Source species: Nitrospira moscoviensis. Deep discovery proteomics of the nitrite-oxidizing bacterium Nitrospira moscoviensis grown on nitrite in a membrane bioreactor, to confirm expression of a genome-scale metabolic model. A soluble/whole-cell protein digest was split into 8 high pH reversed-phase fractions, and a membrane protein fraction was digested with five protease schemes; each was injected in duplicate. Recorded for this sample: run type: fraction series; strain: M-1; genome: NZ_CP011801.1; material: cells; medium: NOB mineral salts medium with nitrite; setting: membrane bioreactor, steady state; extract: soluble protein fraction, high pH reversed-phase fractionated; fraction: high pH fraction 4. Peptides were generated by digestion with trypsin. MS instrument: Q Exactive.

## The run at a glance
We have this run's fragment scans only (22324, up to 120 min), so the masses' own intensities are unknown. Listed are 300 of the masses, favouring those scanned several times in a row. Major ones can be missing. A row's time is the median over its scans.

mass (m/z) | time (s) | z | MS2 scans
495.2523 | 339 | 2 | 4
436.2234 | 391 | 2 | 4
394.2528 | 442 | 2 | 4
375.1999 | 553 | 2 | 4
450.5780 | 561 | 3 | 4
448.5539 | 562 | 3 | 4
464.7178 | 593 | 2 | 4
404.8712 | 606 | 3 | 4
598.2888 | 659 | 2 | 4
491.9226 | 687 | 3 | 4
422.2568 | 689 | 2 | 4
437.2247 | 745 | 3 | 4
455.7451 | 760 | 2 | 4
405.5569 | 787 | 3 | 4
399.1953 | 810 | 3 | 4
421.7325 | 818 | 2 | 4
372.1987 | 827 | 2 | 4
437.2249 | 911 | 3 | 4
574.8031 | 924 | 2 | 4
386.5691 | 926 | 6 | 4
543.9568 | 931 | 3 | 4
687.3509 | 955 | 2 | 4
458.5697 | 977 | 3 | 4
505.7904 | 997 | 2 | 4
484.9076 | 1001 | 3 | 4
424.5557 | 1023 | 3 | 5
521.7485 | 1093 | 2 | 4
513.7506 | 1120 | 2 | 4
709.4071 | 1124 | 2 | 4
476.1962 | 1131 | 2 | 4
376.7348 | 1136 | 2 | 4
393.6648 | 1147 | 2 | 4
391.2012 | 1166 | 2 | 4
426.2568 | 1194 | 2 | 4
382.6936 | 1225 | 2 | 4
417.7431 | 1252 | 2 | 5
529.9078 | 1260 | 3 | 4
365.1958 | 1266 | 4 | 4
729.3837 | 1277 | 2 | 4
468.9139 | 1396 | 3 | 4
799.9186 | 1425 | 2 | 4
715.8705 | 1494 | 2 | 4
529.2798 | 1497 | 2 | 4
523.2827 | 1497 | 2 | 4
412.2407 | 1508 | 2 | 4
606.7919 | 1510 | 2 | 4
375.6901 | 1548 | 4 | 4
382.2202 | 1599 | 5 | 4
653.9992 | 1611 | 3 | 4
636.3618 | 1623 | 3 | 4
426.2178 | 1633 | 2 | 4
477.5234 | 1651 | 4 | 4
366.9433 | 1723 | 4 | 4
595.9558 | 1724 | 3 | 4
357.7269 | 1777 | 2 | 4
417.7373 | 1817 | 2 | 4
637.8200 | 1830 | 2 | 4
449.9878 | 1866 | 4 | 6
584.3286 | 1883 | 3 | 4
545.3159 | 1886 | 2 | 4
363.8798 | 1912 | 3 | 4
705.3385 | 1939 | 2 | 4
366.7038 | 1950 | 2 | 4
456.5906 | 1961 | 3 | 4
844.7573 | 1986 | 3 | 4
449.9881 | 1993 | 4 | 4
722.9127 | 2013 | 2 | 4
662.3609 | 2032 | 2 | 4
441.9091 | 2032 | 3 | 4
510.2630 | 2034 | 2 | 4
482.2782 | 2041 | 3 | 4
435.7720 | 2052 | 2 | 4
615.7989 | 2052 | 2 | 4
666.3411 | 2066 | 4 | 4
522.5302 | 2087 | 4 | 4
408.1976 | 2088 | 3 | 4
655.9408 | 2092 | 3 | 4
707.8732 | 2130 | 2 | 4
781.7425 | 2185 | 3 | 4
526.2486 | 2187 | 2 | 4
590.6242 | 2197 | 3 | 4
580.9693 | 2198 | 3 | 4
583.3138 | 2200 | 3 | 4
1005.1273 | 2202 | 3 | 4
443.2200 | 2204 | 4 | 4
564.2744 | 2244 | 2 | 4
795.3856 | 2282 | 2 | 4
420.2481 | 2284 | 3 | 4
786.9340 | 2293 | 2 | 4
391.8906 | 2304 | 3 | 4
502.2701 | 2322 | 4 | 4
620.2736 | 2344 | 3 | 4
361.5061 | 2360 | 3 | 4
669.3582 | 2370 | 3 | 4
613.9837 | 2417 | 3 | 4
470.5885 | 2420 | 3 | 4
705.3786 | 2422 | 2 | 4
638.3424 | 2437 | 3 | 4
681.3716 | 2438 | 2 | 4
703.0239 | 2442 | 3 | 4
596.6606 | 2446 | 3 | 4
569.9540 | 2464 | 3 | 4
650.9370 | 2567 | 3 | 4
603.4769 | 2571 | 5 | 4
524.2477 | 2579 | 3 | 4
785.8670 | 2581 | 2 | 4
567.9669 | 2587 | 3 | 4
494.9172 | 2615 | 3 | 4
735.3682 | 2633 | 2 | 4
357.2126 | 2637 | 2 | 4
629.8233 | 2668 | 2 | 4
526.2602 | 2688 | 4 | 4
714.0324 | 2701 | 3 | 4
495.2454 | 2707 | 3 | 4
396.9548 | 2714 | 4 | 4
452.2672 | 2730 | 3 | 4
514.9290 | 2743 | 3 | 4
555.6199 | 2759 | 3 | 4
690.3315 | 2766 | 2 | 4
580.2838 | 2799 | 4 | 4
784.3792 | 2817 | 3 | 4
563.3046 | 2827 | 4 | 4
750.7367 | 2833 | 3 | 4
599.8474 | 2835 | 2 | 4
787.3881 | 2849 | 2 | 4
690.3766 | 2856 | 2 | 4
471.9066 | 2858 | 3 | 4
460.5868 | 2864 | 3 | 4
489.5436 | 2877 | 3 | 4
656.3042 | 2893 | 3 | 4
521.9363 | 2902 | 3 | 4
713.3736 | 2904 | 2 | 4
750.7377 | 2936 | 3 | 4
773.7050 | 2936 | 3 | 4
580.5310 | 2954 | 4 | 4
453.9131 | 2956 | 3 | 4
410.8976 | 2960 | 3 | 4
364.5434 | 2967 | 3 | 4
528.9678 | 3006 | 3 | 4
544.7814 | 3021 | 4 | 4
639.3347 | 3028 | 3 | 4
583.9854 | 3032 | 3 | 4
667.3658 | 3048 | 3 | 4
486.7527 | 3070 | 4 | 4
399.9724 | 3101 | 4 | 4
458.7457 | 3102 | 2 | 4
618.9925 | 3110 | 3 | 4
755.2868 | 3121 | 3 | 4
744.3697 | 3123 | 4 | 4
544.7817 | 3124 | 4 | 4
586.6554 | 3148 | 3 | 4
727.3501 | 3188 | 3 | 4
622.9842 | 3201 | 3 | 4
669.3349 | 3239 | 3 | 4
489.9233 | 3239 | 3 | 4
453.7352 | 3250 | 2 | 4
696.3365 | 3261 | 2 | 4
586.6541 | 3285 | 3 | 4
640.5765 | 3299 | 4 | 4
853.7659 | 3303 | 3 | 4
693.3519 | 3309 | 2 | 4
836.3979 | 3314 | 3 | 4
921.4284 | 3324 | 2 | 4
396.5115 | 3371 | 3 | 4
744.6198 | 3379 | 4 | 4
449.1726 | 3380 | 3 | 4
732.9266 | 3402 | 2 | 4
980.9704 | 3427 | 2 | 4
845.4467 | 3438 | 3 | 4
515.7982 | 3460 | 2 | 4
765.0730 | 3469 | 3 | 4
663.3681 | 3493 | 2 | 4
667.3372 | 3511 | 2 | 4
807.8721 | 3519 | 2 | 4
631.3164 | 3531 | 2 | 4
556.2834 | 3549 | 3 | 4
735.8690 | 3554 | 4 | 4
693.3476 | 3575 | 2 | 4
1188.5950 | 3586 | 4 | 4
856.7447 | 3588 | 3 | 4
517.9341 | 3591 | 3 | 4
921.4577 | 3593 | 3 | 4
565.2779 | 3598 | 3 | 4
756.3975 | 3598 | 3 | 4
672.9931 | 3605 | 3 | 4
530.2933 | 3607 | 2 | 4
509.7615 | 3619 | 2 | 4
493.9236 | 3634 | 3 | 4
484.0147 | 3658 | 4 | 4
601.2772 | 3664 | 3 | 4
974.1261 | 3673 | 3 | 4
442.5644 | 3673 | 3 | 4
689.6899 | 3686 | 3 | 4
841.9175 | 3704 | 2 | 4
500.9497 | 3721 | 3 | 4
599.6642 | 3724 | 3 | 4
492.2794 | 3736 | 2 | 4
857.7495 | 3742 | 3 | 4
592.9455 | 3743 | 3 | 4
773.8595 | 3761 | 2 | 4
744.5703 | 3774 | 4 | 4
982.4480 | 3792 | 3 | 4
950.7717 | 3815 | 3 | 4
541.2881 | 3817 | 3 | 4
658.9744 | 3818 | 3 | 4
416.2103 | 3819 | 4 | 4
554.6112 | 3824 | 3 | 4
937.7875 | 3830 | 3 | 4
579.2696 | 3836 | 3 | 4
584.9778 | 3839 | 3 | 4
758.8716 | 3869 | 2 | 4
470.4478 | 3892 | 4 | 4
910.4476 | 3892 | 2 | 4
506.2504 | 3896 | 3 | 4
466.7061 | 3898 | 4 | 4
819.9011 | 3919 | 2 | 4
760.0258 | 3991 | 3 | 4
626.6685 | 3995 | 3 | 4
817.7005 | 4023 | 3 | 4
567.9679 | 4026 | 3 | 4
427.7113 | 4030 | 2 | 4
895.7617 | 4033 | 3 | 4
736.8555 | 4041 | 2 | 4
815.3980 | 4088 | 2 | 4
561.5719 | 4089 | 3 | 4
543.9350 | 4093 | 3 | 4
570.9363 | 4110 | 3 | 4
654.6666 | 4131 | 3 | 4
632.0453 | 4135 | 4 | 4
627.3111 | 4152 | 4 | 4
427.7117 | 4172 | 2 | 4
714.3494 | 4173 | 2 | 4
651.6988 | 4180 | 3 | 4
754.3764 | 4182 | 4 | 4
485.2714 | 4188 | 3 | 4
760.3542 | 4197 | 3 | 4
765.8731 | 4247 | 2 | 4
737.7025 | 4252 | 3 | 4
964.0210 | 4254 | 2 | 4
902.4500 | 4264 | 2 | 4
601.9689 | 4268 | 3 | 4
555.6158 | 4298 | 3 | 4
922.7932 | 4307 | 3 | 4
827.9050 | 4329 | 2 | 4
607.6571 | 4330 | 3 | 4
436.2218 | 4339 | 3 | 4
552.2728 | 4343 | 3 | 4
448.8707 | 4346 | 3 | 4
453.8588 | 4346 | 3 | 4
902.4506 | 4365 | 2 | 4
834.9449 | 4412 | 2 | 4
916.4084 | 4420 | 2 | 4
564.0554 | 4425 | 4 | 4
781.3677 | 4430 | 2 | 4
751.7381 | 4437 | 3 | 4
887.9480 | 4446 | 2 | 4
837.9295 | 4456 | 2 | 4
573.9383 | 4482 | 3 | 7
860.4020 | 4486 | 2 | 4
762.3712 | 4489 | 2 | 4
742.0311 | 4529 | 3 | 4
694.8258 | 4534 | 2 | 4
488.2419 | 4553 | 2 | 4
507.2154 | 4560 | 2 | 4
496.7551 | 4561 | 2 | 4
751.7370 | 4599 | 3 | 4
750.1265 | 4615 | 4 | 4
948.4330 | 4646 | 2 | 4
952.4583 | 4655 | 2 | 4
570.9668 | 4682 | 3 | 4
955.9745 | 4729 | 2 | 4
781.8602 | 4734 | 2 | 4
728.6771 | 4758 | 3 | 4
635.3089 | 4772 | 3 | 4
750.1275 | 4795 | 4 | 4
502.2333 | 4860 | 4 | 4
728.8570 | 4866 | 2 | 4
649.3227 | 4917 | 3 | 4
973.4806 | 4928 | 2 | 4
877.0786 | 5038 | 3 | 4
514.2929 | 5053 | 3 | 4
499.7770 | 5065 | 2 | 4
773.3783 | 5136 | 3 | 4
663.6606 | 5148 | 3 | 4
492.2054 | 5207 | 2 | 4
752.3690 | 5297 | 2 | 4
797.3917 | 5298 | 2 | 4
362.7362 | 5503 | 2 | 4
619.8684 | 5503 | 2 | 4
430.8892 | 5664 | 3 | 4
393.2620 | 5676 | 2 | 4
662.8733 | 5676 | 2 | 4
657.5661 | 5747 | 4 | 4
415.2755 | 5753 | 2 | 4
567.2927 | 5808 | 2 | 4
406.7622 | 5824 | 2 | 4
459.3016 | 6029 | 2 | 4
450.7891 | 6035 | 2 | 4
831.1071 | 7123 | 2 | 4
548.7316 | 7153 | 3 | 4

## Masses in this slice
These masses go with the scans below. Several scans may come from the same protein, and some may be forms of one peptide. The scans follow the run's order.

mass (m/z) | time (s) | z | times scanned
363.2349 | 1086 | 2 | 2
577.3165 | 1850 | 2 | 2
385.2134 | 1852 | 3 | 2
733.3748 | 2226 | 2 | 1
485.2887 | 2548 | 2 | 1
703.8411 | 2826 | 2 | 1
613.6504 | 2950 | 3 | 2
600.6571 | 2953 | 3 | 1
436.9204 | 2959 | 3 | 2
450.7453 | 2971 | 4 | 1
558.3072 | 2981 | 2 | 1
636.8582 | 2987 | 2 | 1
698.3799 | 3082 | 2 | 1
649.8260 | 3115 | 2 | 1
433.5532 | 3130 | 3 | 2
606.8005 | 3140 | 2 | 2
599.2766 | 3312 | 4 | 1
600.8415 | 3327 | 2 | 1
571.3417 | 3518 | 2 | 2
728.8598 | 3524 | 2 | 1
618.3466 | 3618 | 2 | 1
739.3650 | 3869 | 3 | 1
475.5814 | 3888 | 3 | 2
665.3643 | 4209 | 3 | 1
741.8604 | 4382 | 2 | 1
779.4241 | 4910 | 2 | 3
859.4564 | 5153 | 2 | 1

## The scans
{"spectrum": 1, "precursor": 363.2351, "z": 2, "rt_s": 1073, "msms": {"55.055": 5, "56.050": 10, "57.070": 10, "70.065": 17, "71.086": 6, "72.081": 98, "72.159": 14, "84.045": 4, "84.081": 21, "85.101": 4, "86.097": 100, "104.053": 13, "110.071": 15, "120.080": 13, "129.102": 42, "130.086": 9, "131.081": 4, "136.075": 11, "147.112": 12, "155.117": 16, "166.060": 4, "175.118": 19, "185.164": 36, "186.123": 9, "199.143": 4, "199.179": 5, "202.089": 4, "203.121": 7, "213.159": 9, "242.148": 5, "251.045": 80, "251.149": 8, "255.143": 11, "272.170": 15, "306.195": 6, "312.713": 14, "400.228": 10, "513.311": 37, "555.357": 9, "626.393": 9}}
Fragment annotation: none
Candidate: not identified

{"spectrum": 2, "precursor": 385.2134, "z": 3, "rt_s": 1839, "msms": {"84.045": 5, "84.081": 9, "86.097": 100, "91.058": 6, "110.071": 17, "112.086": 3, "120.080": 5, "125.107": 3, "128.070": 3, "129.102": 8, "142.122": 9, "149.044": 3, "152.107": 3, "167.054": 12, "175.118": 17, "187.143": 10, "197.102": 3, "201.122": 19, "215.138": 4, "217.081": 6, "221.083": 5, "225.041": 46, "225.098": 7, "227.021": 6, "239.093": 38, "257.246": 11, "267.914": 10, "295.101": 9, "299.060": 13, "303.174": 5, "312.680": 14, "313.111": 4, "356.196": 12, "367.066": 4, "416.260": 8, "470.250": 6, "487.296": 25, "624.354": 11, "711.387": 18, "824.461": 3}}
Fragment annotation: 86.10 L/I immonium, 487.30 y4, 201.12 int. IS, 711.39 y6, 110.07 H immonium, 175.12 y1, 312.68 y5^2, 356.20 y6^2, 624.35 y5, 187.14 a2, 416.26 y3, 225.10 int. SH, 217.08 int. TD, 470.25 y8^2, 84.05 Q-NH3 immonium, 303.17 y2, 215.14 b2, 824.46 y7, 112.09 R-NH3 immonium, 197.10 int. SH-CO
Candidate: LTDISHAIQR 99%
Source protein: Methionine aminopeptidase (map, A0A0K2G9K7)

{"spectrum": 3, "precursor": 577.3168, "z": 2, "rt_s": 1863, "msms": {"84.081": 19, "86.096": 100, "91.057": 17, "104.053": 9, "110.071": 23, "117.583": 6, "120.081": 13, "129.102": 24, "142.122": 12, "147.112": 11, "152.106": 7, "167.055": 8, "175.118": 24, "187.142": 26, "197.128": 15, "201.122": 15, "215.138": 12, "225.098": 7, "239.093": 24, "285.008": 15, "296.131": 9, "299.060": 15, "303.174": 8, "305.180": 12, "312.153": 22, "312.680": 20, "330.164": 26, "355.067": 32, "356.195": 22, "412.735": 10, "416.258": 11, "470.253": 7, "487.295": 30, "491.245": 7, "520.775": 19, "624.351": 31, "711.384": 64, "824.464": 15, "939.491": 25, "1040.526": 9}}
Same neutral mass as scan 2, at another charge and at about the same time. The peaks in common include scan 2's y3, y4, y5, y5^2, y6, y6^2, y7 and y8^2.
Fragment annotation: 86.10 L/I immonium, 711.38 y6, 624.35 y5, 487.30 y4, 330.16 b3, 187.14 a2, 939.49 y8, 175.12 y1, 110.07 H immonium, 356.20 y6^2, 312.15 b3-H2O, 312.68 y5^2, 520.78 y9^2, 201.12 int. IS, 824.46 y7, 197.13 b2-H2O, 215.14 b2, 416.26 y3, 412.74 y7^2, 296.13 int. SHA, 303.17 y2, 470.25 y8^2, 225.10 int. SH
Candidate: LTDISHAIQR 99%
Source protein: Methionine aminopeptidase (map, A0A0K2G9K7)

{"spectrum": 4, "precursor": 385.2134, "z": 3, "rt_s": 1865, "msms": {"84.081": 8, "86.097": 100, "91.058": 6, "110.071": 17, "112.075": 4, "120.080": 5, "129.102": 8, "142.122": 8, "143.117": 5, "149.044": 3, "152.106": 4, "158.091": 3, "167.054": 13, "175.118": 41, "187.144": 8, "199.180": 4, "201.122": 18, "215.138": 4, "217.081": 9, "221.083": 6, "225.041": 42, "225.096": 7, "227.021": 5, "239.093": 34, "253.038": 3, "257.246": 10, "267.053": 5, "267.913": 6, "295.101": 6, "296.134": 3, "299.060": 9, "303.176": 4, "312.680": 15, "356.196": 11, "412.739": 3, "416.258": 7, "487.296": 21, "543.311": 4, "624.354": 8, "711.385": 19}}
The same precursor as scan 2 and at about the same time. Recurring here: scan 2's y1, y2, y3, y4, y5, y5^2, y6 and y6^2.
Fragment annotation: 86.10 L/I immonium, 175.12 y1, 487.30 y4, 711.39 y6, 201.12 int. IS, 110.07 H immonium, 312.68 y5^2, 356.20 y6^2, 217.08 int. TD, 624.35 y5, 187.14 a2, 225.10 int. SH, 416.26 y3, 303.18 y2, 215.14 b2, 158.09 y1-NH3, 412.74 y7^2, 296.13 int. SHA
Candidate: LTDISHAIQR 99%
Source protein: Methionine aminopeptidase (map, A0A0K2G9K7)

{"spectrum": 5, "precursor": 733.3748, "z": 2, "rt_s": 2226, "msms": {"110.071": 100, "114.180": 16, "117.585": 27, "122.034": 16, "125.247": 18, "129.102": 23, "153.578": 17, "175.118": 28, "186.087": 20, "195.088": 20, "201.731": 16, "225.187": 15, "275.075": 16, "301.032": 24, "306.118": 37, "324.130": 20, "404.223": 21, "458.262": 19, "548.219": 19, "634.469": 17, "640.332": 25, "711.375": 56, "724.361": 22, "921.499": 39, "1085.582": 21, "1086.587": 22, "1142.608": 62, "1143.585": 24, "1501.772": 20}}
Fragment annotation: 110.07 H immonium, 1142.61 y13, 306.12 b3-H2O, 175.12 y1, 724.36 p-H2O^2, 404.22 y4, 186.09 int. GGA, 324.13 b3, 548.22 b7-H2O
Candidate: EGHGGGAAAQLLAASR 60%
Source protein: Phosphate ABC transporter, periplasmic phosphate-binding protein (pstS, A0A0K2GC49), if the peptide is right

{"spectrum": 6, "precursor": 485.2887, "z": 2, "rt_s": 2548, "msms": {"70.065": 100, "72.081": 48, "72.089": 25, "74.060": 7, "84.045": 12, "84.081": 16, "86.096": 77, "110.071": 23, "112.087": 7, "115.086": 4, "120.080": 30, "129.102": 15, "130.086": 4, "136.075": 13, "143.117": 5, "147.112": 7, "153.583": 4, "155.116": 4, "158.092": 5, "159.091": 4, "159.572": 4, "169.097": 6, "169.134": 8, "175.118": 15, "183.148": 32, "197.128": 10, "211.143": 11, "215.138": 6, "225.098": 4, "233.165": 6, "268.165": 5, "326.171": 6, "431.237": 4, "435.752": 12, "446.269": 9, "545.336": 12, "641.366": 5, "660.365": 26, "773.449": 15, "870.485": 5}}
Fragment annotation: 70.07 P immonium, 86.10 L/I immonium, 72.08 V immonium, 183.15 int. PI-CO, 660.37 y6, 773.45 y7, 175.12 y1, 545.34 y5, 435.75 y8^2, 211.14 int. PI, 197.13 b2, 446.27 y4, 169.13 a2, 112.09 R-NH3 immonium, 326.17 int. PID, 158.09 y1-NH3
Candidate: VPIDVAISR 99%
Source protein: Thymidylate kinase (tmk, A0A0K2GJB0)

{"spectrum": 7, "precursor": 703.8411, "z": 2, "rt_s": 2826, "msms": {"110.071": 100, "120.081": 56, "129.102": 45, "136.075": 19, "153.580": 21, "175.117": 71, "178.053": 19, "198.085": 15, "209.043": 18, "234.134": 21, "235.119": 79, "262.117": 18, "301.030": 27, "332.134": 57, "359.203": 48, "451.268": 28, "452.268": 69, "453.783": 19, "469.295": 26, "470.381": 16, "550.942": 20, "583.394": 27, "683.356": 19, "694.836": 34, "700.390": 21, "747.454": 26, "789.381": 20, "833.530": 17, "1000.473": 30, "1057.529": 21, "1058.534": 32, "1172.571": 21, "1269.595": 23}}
Fragment annotation: 110.07 H immonium, 235.12 b2, 175.12 y1, 332.13 b3-H2O, 359.20 y3, 694.84 p-H2O^2, 1057.53 y9, 700.39 y6, 1172.57 y10
Candidate: HPDGNWLIDSPR 90%
Source protein: Metallo-beta-lactamase superfamily hydrolase (NITMOv2_0029, A0A0K2G6B3)

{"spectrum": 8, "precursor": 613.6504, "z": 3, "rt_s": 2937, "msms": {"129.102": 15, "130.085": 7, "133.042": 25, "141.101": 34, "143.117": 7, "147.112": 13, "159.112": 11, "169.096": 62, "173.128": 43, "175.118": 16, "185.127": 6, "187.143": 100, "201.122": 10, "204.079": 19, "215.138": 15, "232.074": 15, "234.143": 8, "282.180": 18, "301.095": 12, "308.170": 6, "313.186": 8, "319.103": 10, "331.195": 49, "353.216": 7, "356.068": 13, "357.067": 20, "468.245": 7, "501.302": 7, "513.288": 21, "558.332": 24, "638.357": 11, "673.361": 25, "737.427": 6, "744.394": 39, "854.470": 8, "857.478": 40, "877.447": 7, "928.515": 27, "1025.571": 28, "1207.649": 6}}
Fragment annotation: 187.14 a2, 331.20 y3, 133.04 C(cam) immonium, 129.10 y1-H2O, 215.14 b2, 147.11 y1, 301.10 int. C(cam)AS-H2O, 638.36 y6, 319.10 int. C(cam)AS, 234.14 y2, 313.19 y3-H2O, 501.30 y5, 130.09 y1-NH3, 308.17 int. HGI, 737.43 y7
Candidate: TLC(cam)ASVNEQVVHGIPSK 99%
Source protein: Methionine aminopeptidase (map, A0A0K2G9K7)
Probable co-eluting peptide: TVPALADAQLAR [z=2] - 175.12 y1, 201.12 b2, 558.33 y5, 673.36 y6, 744.39 y7, 857.48 y8, 928.52 y9, 1025.57 y10

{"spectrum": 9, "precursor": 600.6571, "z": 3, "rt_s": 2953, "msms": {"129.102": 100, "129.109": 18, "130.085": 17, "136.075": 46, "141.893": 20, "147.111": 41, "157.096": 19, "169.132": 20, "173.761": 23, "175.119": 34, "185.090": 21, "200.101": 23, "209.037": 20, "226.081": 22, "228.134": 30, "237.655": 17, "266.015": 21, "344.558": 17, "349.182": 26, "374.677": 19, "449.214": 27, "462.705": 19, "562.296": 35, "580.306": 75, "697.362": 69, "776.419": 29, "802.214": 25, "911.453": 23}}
Fragment annotation: 129.10 y1-H2O, 580.31 b5, 697.36 y7, 147.11 y1, 562.30 b5-H2O, 776.42 b7, 449.21 b4-H2O, 349.18 y7^2, 911.45 y9, 130.09 y1-NH3
Candidate: ELSHLPVIVDPSHATGK 90%
Source protein: Phospho-2-dehydro-3-deoxyheptonate aldolase (aroF, A0A0K2G860)

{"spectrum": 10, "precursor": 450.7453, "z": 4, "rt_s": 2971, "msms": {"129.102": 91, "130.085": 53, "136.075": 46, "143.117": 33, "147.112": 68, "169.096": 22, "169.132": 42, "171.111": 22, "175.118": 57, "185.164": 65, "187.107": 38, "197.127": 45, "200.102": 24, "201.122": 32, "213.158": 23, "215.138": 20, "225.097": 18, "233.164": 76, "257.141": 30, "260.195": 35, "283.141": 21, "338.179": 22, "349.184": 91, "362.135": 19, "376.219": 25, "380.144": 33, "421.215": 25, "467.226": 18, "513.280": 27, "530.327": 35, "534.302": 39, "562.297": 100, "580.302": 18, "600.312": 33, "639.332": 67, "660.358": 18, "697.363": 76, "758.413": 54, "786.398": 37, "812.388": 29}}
Same neutral mass as scan 9, at another charge and at about the same time. Shared peaks include scan 9's b5, y1, y7 and y7^2.
Fragment annotation: 562.30 b5-H2O, 349.18 y7^2, 129.10 y1-H2O, 697.36 y7, 147.11 y1, 185.16 int. VI-CO, 758.41 b7-H2O, 130.09 y1-NH3, 197.13 int. PV, 169.13 int. PV-CO, 187.11 y2-NH3, 600.31 y6, 201.12 int. LS, 257.14 y5^2, 812.39 y8, 513.28 y5, 376.22 y4, 213.16 int. VI, 338.18 int. LSH, 215.14 a2, 225.10 int. SH, 467.23 b4, 580.30 b5
Candidate: ELSHLPVIVDPSHATGK 99%
Source protein: Phospho-2-dehydro-3-deoxyheptonate aldolase (aroF, A0A0K2G860)

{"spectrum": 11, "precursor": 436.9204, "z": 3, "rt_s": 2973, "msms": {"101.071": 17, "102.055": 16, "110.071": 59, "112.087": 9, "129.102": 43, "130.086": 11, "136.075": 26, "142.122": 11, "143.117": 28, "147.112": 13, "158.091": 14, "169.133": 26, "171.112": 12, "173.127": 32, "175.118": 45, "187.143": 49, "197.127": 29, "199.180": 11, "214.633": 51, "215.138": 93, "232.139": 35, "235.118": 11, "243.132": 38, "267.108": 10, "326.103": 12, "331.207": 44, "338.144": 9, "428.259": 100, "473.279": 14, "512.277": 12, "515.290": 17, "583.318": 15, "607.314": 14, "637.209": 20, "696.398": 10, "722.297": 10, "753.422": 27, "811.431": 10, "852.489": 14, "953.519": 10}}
Fragment annotation: 215.14 a2, 110.07 H immonium, 129.10 y1-H2O, 243.13 b2, 753.42 y7, 102.06 E immonium, 583.32 y5, 852.49 y8, 147.11 y1, 512.28 y4, 130.09 y1-NH3, 696.40 y6, 338.14 int. AHE
Candidate: LELTVGIAHEVK 99%
Source protein: Phospho-2-dehydro-3-deoxyheptonate aldolase (aroF, A0A0K2G860)

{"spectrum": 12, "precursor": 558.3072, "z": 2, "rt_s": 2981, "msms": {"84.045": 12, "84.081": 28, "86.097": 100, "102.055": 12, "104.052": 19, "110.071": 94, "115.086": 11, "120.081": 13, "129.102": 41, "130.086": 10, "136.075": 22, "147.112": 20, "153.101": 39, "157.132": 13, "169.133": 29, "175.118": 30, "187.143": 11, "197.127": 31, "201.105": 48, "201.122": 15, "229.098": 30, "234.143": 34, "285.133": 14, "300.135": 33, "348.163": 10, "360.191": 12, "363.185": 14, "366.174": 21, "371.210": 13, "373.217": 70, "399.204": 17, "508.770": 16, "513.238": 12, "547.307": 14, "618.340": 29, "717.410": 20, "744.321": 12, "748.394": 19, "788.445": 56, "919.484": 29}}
Fragment annotation: 86.10 L/I immonium, 788.45 y8, 201.11 int. PM-CO, 129.10 y1-H2O, 234.14 y2, 300.14 int. PMA, 197.13 b2, 229.10 int. PM, 618.34 y6, 169.13 a2, 919.48 y9, 84.08 K-NH3 immonium, 717.41 y7, 147.11 y1, 104.05 M immonium, 399.20 b4, 508.77 y10^2, 547.31 y5, 363.19 y3, 371.21 a4, 84.05 E-H2O immonium, 102.06 E immonium, 130.09 y1-NH3
Candidate: VPMAVAALESK 99%
Source protein: Penicillin-binding protein 2 (mrdA, A0A0K2G8K4)

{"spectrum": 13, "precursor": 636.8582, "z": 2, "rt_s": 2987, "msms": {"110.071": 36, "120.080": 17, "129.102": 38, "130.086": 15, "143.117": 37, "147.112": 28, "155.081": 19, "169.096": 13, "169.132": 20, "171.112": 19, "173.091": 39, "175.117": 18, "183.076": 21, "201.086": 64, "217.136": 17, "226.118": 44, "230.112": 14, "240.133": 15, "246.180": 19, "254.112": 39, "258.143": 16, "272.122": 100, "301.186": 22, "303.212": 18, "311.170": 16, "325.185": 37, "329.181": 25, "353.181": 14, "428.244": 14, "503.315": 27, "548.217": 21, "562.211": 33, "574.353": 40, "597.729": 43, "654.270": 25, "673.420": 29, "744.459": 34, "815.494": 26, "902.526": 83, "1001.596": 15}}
Fragment annotation: 272.12 b3, 902.53 y10, 201.09 b2, 574.35 y6, 173.09 a2, 254.11 b3-H2O, 129.10 y1-H2O, 143.12 int. AV-CO, 744.46 y8, 673.42 y7, 147.11 y1, 503.32 y5, 815.49 y9, 329.18 int. AAVS, 183.08 b2-H2O, 171.11 int. AV, 246.18 y2, 258.14 int. AVS, 130.09 y1-NH3, 240.13 int. AVS-H2O, 1001.60 y11, 353.18 b4-H2O, 230.11 int. SAA
Candidate: EAAVSAAVAGSLVK 99%
Source protein: Protein CbbQ (cbbQ, A0A0K2GIM7)

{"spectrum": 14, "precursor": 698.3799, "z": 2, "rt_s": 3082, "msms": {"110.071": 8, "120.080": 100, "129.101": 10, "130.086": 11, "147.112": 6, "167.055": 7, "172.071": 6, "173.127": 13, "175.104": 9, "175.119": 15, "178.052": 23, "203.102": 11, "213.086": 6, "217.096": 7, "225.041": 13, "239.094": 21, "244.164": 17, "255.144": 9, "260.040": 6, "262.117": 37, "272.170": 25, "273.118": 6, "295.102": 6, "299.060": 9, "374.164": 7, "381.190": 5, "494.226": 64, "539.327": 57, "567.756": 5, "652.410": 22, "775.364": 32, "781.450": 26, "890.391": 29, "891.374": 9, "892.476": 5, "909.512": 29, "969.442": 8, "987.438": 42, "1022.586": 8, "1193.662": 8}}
Fragment annotation: 539.33 y5, 909.51 y8, 781.45 y7, 272.17 y2, 652.41 y6, 175.12 y1, 203.10 b2, 255.14 y2-NH3, 175.10 a2, 1022.59 y9, 1193.66 y11, 374.16 b4, 273.12 int. TGN, 892.48 y8-NH3
Candidate: TTGNLQELPAVPR 99%
Source protein: Penicillin-binding protein 2 (mrdA, A0A0K2G8K4)

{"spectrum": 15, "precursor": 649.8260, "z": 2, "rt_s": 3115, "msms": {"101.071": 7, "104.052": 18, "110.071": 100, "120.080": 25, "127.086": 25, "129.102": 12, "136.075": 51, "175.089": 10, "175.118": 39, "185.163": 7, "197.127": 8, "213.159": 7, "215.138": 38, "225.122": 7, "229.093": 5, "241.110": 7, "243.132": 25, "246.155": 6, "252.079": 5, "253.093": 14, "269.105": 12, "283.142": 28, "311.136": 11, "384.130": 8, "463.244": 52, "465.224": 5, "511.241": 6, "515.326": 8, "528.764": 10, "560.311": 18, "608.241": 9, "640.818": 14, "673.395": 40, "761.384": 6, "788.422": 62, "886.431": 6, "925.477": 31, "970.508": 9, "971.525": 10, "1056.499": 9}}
Fragment annotation: 110.07 H immonium, 788.42 y7, 463.24 y8^2, 673.40 y6, 175.12 y1, 215.14 a2, 925.48 y8, 243.13 b2, 560.31 y5, 104.05 M immonium, 253.09 int. HD, 640.82 p-H2O^2, 269.11 int. MH, 528.76 y9^2, 608.24 b5-H2O, 384.13 int. MHD, 241.11 int. MH-CO, 225.12 b2-H2O, 246.16 y2
Candidate: ELMHDLSNIAR 99%
Source protein: Phospho-2-dehydro-3-deoxyheptonate aldolase (aroF, A0A0K2G860)

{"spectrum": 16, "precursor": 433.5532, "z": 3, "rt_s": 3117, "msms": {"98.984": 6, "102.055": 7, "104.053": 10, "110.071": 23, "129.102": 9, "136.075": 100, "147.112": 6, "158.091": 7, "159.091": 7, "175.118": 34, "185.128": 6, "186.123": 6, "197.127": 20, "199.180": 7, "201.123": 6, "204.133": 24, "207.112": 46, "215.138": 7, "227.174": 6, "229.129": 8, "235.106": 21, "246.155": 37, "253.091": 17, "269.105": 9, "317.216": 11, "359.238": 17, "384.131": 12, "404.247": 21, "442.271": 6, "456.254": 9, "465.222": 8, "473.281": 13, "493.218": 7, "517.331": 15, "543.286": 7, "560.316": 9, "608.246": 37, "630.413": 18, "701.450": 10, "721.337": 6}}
Same neutral mass as scan 15, at another charge and at about the same time. The peaks in common include scan 15's y1, y2 and y5.
Fragment annotation: 246.16 y2, 608.25 b5-H2O, 175.12 y1, 110.07 H immonium, 359.24 y3, 473.28 y4, 384.13 int. MHD, 104.05 M immonium, 456.25 y4-NH3, 560.32 y5, 229.13 y2-NH3, 543.29 y5-NH3, 102.06 a1, 215.14 a2, 493.22 b4-H2O, 158.09 y1-NH3
Candidate: ELMHDLSNIAR 99%
Source protein: Phospho-2-dehydro-3-deoxyheptonate aldolase (aroF, A0A0K2G860)
Probable co-eluting peptide: YAILSLGK [z=2] - 147.11 y1, 204.13 y2, 235.11 b2, 317.22 y3, 404.25 y4, 517.33 y5, 630.41 y6, 701.45 y7

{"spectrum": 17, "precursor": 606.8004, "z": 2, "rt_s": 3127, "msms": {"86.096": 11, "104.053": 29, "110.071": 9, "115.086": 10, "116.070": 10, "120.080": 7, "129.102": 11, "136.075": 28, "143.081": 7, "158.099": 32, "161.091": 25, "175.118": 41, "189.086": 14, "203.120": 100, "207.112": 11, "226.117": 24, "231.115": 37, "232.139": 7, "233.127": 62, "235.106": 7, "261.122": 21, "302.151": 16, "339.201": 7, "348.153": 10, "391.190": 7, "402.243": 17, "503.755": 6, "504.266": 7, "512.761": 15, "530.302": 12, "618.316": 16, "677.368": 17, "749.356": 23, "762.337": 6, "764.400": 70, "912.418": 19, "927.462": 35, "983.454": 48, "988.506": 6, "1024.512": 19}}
Fragment annotation: 764.40 y7, 175.12 y1, 927.46 y8, 136.08 Y immonium, 161.09 a2, 1024.51 y9, 677.37 y6, 402.24 y4, 512.76 y9^2, 189.09 b2, 530.30 y5, 86.10 L/I immonium, 348.15 int. SPY, 120.08 F immonium, 232.14 y2, 503.76 y9-H2O^2
Candidate: TSPYSFQGLGR 99%
Source protein: Phospho-2-dehydro-3-deoxyheptonate aldolase (aroF, A0A0K2G860)
Probable co-eluting peptide: MVAYMNITDR [z=2] - 231.12 b2, 302.15 b3, 391.19 y3, 618.32 y5, 749.36 y6, 912.42 y7, 983.45 y8

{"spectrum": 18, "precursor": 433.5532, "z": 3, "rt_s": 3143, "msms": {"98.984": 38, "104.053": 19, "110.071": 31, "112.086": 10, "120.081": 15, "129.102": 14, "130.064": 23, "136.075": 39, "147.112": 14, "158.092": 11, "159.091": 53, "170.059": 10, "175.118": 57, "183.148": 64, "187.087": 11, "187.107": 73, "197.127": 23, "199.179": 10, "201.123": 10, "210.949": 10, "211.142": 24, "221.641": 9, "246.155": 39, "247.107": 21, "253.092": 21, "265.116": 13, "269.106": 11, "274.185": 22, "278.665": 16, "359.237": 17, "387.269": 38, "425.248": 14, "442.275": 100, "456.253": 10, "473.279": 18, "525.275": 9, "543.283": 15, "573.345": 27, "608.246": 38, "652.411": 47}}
Same precursor as scan 16 and at about the same time. Recurring here: scan 16's y1, y2, y3 and y4.
Fragment annotation: 175.12 y1, 246.16 y2, 608.25 b5-H2O, 110.07 H immonium, 104.05 M immonium, 473.28 y4, 359.24 y3, 543.28 y5-NH3, 158.09 y1-NH3, 456.25 y4-NH3, 112.09 R-NH3 immonium
Candidate: ELMHDLSNIAR 90%
Source protein: Phospho-2-dehydro-3-deoxyheptonate aldolase (aroF, A0A0K2G860)

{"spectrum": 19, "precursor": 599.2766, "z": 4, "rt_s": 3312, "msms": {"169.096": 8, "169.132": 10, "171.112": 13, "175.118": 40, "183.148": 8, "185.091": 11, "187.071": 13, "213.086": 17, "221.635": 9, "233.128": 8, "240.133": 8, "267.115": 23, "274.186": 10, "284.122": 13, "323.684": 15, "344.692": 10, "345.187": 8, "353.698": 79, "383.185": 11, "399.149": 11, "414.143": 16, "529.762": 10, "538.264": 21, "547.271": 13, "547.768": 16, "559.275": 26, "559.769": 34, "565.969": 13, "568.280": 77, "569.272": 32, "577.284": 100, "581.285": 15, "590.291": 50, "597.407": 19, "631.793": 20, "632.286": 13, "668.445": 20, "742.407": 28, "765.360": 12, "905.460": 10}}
Fragment annotation: none
Candidate: no confident match

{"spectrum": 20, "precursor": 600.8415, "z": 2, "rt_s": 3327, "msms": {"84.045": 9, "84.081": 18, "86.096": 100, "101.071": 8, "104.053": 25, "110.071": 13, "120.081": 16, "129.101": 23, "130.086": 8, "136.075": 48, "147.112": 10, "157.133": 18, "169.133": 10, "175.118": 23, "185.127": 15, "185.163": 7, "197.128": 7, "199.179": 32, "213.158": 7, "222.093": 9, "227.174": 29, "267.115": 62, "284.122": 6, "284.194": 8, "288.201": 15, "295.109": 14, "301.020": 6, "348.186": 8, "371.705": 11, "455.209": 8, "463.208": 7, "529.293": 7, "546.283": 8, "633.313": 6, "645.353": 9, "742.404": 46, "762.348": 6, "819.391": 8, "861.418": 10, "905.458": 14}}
Fragment annotation: 86.10 L/I immonium, 199.18 a2, 227.17 b2, 129.10 y1-H2O, 84.08 K-NH3 immonium, 147.11 y1, 861.42 y9, 84.05 E-H2O immonium, 348.19 y4, 130.09 y1-NH3, 463.21 y5, 633.31 y7, 762.35 y8
Candidate: LIIVEGIDGSGK 99%
Source protein: Thymidylate kinase (tmk, A0A0K2GJB0)
Probable co-eluting peptide: MYYPVEEIR [z=2] - 175.12 y1, 288.20 y2, 295.11 b2, 546.28 y4, 645.35 y5, 742.40 y6, 905.46 y7

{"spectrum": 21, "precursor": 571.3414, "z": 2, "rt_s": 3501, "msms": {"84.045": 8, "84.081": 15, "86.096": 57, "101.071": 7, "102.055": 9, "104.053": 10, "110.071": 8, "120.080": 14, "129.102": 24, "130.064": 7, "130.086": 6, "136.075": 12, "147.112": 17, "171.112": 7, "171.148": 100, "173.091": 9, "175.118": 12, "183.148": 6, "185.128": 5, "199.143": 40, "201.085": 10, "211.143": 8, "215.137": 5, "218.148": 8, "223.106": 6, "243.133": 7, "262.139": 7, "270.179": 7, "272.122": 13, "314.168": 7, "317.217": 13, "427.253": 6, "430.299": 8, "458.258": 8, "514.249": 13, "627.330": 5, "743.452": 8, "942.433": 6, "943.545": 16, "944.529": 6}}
Fragment annotation: 171.15 a2, 86.10 L/I immonium, 199.14 b2, 129.10 y1-H2O, 147.11 y1, 943.55 y9, 84.08 K-NH3 immonium, 317.22 y3, 272.12 int. AEA, 201.09 int. AE, 173.09 int. AE-CO, 102.06 E immonium, 84.05 E-H2O immonium, 430.30 y4, 218.15 y2, 314.17 int. EAL, 243.13 int. LE, 270.18 b3, 171.11 int. VA, 427.25 int. ALEI, 130.09 y1-NH3, 215.14 int. LE-CO, 185.13 int. AL
Candidate: VVAEALEIVAK 99%
Source protein: Methionine aminopeptidase (map, A0A0K2G9K7)

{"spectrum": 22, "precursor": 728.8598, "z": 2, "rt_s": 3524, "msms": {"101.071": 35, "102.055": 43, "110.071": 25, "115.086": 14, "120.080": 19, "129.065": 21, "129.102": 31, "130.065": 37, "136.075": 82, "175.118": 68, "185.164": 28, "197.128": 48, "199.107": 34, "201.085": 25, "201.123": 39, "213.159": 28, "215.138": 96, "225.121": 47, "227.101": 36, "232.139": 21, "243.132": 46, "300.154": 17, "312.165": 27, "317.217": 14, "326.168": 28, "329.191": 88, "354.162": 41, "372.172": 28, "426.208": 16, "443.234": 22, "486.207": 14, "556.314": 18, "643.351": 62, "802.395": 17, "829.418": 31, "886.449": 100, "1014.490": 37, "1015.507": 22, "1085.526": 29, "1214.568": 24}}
Fragment annotation: 886.45 y8, 215.14 a2, 329.19 y3, 175.12 y1, 643.35 y6, 225.12 b2-H2O, 243.13 b2, 102.06 a1, 354.16 b3-H2O, 201.12 int. SL, 1014.49 b9, 101.07 Q immonium, 829.42 y7, 1085.53 y10, 372.17 b3, 312.17 y3-NH3, 201.09 int. EA, 1214.57 y11, 443.23 y4, 232.14 y2, 556.31 y5, 426.21 y4-NH3
Candidate: EIEAQGWSLNPGR 99%
Source protein: site-specific DNA-methyltransferase (adenine-specific) (NITMOv2_1459, A0A0K2GA90)

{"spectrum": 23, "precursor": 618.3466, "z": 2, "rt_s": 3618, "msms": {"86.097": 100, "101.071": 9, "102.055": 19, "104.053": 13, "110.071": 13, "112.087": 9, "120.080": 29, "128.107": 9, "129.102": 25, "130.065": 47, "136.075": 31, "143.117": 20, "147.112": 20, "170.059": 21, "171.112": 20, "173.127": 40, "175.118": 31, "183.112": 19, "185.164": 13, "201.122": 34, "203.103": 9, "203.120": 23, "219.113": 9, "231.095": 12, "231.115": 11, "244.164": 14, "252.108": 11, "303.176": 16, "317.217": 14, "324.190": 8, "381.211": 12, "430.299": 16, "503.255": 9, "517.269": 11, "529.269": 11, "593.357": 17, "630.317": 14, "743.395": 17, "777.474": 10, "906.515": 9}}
Fragment annotation: 86.10 L/I immonium, 173.13 a2, 201.12 b2, 136.08 Y immonium, 129.10 y1-H2O, 147.11 y1, 143.12 int. LG-CO, 171.11 int. LG, 183.11 b2-H2O, 102.06 E immonium, 593.36 y5, 430.30 y4, 317.22 y3, 231.10 int. TE, 777.47 y7, 906.52 y8, 203.10 int. TE-CO
Candidate: VTEEALYLGIK 99%
Source protein: Methionine aminopeptidase (map, A0A0K2G9K7)

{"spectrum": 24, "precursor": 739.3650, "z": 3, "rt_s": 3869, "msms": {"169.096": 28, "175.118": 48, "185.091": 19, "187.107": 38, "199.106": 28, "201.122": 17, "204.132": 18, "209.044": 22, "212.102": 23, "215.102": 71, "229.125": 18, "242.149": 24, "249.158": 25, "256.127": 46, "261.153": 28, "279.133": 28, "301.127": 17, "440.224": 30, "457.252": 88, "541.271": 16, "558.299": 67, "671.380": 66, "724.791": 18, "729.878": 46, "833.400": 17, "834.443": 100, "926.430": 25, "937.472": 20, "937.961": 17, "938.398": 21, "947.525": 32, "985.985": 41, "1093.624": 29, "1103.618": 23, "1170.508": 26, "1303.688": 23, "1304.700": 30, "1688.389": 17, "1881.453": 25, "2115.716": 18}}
Fragment annotation: 834.44 y7, 457.25 y4, 215.10 b2, 558.30 y5, 671.38 y6, 175.12 y1, 985.99 b18^2, 187.11 a2, 947.53 y8, 440.22 y4-NH3, 1304.70 y12+i, 199.11 int. PT, 1170.51 b11, 212.10 int. PN, 1103.62 y10, 1303.69 y12, 229.13 y4^2, 301.13 int. YH, 541.27 y5-NH3
Candidate: VDEPTAYHAEGVLYLTPNAR 99%
Source protein: site-specific DNA-methyltransferase (adenine-specific) (NITMOv2_1459, A0A0K2GA90)

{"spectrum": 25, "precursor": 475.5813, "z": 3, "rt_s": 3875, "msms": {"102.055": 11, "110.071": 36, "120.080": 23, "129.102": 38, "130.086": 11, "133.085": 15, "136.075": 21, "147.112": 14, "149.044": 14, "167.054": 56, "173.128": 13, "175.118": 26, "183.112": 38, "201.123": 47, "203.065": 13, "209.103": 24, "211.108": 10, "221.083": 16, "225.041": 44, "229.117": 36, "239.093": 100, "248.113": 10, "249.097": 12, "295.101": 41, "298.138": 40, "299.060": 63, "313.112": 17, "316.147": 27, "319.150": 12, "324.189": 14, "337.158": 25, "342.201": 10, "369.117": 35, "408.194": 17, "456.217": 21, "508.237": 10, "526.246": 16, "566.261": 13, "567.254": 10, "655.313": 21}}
Fragment annotation: 201.12 a2, 110.07 H immonium, 229.12 b2, 456.22 y5, 655.31 y7, 526.25 b5-H2O, 324.19 b3-H2O, 566.26 y6-H2O, 319.15 y7-H2O^2, 102.06 a1, 567.25 y6-NH3, 211.11 b2-H2O, 342.20 b3
Candidate: EVIDSLLAQHAGTA 90%
Source protein: Thioredoxin (trxA, A0A0K2GBA9)

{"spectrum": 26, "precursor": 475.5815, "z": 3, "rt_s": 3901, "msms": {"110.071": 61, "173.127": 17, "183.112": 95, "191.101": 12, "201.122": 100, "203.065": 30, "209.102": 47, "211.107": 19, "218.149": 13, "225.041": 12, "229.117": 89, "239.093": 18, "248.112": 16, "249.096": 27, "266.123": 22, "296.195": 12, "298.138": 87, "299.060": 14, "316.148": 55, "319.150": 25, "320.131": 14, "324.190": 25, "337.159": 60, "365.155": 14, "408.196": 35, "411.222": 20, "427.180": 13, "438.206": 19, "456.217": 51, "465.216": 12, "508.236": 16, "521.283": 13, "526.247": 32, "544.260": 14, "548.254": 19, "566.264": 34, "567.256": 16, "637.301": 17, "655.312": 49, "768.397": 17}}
The same precursor as scan 25 and at about the same time. The peaks in common include that scan's b2, y5 and y7.
Fragment annotation: 201.12 a2, 229.12 b2, 298.14 int. IDS-H2O, 110.07 H immonium, 337.16 int. AQH, 316.15 int. IDS, 456.22 y5, 655.31 y7, 209.10 int. HA, 408.20 int. AQHA, 566.26 y6-H2O, 526.25 b5-H2O, 203.07 int. DS, 324.19 b3-H2O, 319.15 y7-H2O^2, 266.12 int. QH, 438.21 y5-H2O, 211.11 b2-H2O, 637.30 y7-H2O, 768.40 y8, 544.26 b5, 191.10 y2
Candidate: EVIDSLLAQHAGTA 90%
Source protein: Thioredoxin (trxA, A0A0K2GBA9)

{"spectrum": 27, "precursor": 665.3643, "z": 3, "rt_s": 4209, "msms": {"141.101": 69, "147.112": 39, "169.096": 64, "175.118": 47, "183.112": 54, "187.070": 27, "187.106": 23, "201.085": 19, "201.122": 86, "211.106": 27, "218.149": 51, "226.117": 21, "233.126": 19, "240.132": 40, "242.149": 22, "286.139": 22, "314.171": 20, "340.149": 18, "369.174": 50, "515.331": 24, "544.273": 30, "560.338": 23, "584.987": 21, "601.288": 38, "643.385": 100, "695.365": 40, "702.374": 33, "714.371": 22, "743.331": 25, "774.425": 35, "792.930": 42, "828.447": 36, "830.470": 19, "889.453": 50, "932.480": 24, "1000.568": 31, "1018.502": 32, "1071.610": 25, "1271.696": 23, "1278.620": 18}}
Fragment annotation: 201.12 y2-NH3, 218.15 y2, 369.17 int. PAAE, 792.93 y16^2, 240.13 int. PAA, 147.11 y1, 828.45 y17^2, 702.37 y7, 1000.57 y10, 1071.61 y11, 1271.70 y13, 242.15 b3, 584.99 y18^3, 314.17 int. AEI, 830.47 y8
Candidate: AGIPAAEIAEAGLKGQADIAK 99%
Source protein: Glucokinase (glk, A0A0K2G7X1)

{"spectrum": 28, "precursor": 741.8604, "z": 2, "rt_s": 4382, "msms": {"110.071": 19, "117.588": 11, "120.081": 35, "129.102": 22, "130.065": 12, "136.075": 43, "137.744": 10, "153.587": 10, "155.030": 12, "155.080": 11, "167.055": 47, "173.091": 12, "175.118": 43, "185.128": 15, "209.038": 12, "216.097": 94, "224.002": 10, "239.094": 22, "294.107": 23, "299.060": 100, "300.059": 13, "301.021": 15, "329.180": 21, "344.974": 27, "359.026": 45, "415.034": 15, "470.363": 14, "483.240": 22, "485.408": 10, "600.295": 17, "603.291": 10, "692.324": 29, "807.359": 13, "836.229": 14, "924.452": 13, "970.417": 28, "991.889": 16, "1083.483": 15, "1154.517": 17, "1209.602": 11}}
Fragment annotation: 216.10 b2, 136.08 Y immonium, 175.12 y1, 970.42 y7, 329.18 b3, 807.36 y6
Candidate: TNLALYDWTTER 99%
Source protein: Glucokinase (glk, A0A0K2G7X1)

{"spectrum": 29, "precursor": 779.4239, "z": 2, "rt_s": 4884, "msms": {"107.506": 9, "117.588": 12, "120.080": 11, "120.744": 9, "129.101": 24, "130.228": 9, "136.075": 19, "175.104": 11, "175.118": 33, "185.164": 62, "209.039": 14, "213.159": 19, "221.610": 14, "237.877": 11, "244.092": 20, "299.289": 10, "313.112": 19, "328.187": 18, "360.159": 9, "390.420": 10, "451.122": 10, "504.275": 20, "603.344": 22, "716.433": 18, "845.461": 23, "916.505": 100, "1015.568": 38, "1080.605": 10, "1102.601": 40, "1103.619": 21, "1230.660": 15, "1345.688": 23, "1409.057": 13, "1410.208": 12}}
Fragment annotation: 916.51 y8, 185.16 a2, 1102.60 y10, 1015.57 y9, 175.12 y1, 845.46 y7, 1345.69 y12, 603.34 y5, 504.28 y4, 244.09 int. DQ, 213.16 b2, 328.19 b3, 716.43 y6, 1230.66 y11
Candidate: VLDQSVAEIVETVR 99%
Source protein: Small ribosomal subunit protein uS10 (rpsJ, A0A0K2G9K4)

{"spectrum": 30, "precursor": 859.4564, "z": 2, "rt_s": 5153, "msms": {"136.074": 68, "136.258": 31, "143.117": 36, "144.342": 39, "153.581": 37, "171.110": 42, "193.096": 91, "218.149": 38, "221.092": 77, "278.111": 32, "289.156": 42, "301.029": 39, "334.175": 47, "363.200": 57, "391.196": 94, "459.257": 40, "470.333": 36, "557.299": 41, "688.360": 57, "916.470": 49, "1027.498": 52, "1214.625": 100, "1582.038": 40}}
Fragment annotation: 1214.63 y11, 391.20 b4, 193.10 a2, 221.09 b2, 136.07 Y immonium, 688.36 y6, 363.20 a4, 1027.50 y9-NH3, 916.47 y8, 334.18 b3, 171.11 int. LG, 218.15 y2, 143.12 int. LG-CO
Candidate: GYLGIGIQDLNQDLAK 90%
Source protein: Putative periplasmic serine endoprotease DegP-like (NITMOv2_0222, A0A0K2G6R1)

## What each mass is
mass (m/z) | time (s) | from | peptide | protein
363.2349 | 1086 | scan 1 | not assigned | -
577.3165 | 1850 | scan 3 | LTDISHAIQR | map
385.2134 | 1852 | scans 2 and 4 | LTDISHAIQR | map
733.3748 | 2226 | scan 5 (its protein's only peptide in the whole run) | EGHGGGAAAQLLAASR (uncertain) | pstS, if the peptide is right (rests on one peptide)
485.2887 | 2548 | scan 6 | VPIDVAISR | tmk
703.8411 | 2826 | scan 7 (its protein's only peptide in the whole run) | HPDGNWLIDSPR | Metallo-beta-lactamase superfamily hydrolase (A0A0K2G6B3) (rests on one peptide)
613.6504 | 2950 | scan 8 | TLC(cam)ASVNEQVVHGIPSK | map
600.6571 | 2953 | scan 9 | ELSHLPVIVDPSHATGK | aroF
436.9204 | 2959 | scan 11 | LELTVGIAHEVK | aroF
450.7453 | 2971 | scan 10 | ELSHLPVIVDPSHATGK | aroF
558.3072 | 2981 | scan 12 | VPMAVAALESK | mrdA
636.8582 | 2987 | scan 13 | EAAVSAAVAGSLVK | cbbQ
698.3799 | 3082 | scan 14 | TTGNLQELPAVPR | mrdA
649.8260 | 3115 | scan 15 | ELMHDLSNIAR | aroF
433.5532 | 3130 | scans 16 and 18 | ELMHDLSNIAR | aroF
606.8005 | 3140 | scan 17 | TSPYSFQGLGR | aroF
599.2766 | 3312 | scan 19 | not assigned | -
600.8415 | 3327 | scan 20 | LIIVEGIDGSGK | tmk
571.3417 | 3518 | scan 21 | VVAEALEIVAK | map
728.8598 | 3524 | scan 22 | EIEAQGWSLNPGR | site-specific DNA-methyltransferase (adenine-specific) (A0A0K2GA90)
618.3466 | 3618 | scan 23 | VTEEALYLGIK | map
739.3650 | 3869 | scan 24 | VDEPTAYHAEGVLYLTPNAR | site-specific DNA-methyltransferase (adenine-specific) (A0A0K2GA90)
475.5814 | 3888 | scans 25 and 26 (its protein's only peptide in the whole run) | EVIDSLLAQHAGTA | trxA (rests on one peptide)
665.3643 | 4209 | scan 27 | AGIPAAEIAEAGLKGQADIAK | glk
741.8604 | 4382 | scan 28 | TNLALYDWTTER | glk
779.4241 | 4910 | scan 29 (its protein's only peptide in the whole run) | VLDQSVAEIVETVR | rpsJ (rests on one peptide)
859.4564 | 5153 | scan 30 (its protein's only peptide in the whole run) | GYLGIGIQDLNQDLAK | Putative periplasmic serine endoprotease DegP-like (A0A0K2G6R1) (rests on one peptide)

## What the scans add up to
- Scans 2, 3, 4, 8, 21 and 23: 4 peptides of Methionine aminopeptidase (map, A0A0K2G9K7). These scans cover residues 19-29, 66-82, 125-135 and 143-152 of its 254 residues.
- Scans 6 and 20: 2 peptides of Thymidylate kinase (tmk, A0A0K2GJB0). These scans cover residues 20-31 and 145-153 of its 251 residues.
- Scans 9, 10, 11, 15, 16, 17 and 18: 4 peptides of Phospho-2-dehydro-3-deoxyheptonate aldolase (aroF, A0A0K2G860). These scans cover residues 107-118, 134-144, 260-276 and 321-331 of its 337 residues.
- Scans 12 and 14: 2 peptides of Penicillin-binding protein 2 (mrdA, A0A0K2G8K4). These scans cover residues 325-335 and 480-492 of its 622 residues.
- Scans 22 and 24: 2 peptides of site-specific DNA-methyltransferase (adenine-specific) (NITMOv2_1459, A0A0K2GA90). These scans cover residues 75-94 and 486-498 of its 548 residues.
- Scans 27 and 28: 2 peptides of Glucokinase (glk, A0A0K2G7X1). These scans cover residues 12-23 and 243-263 of its 355 residues.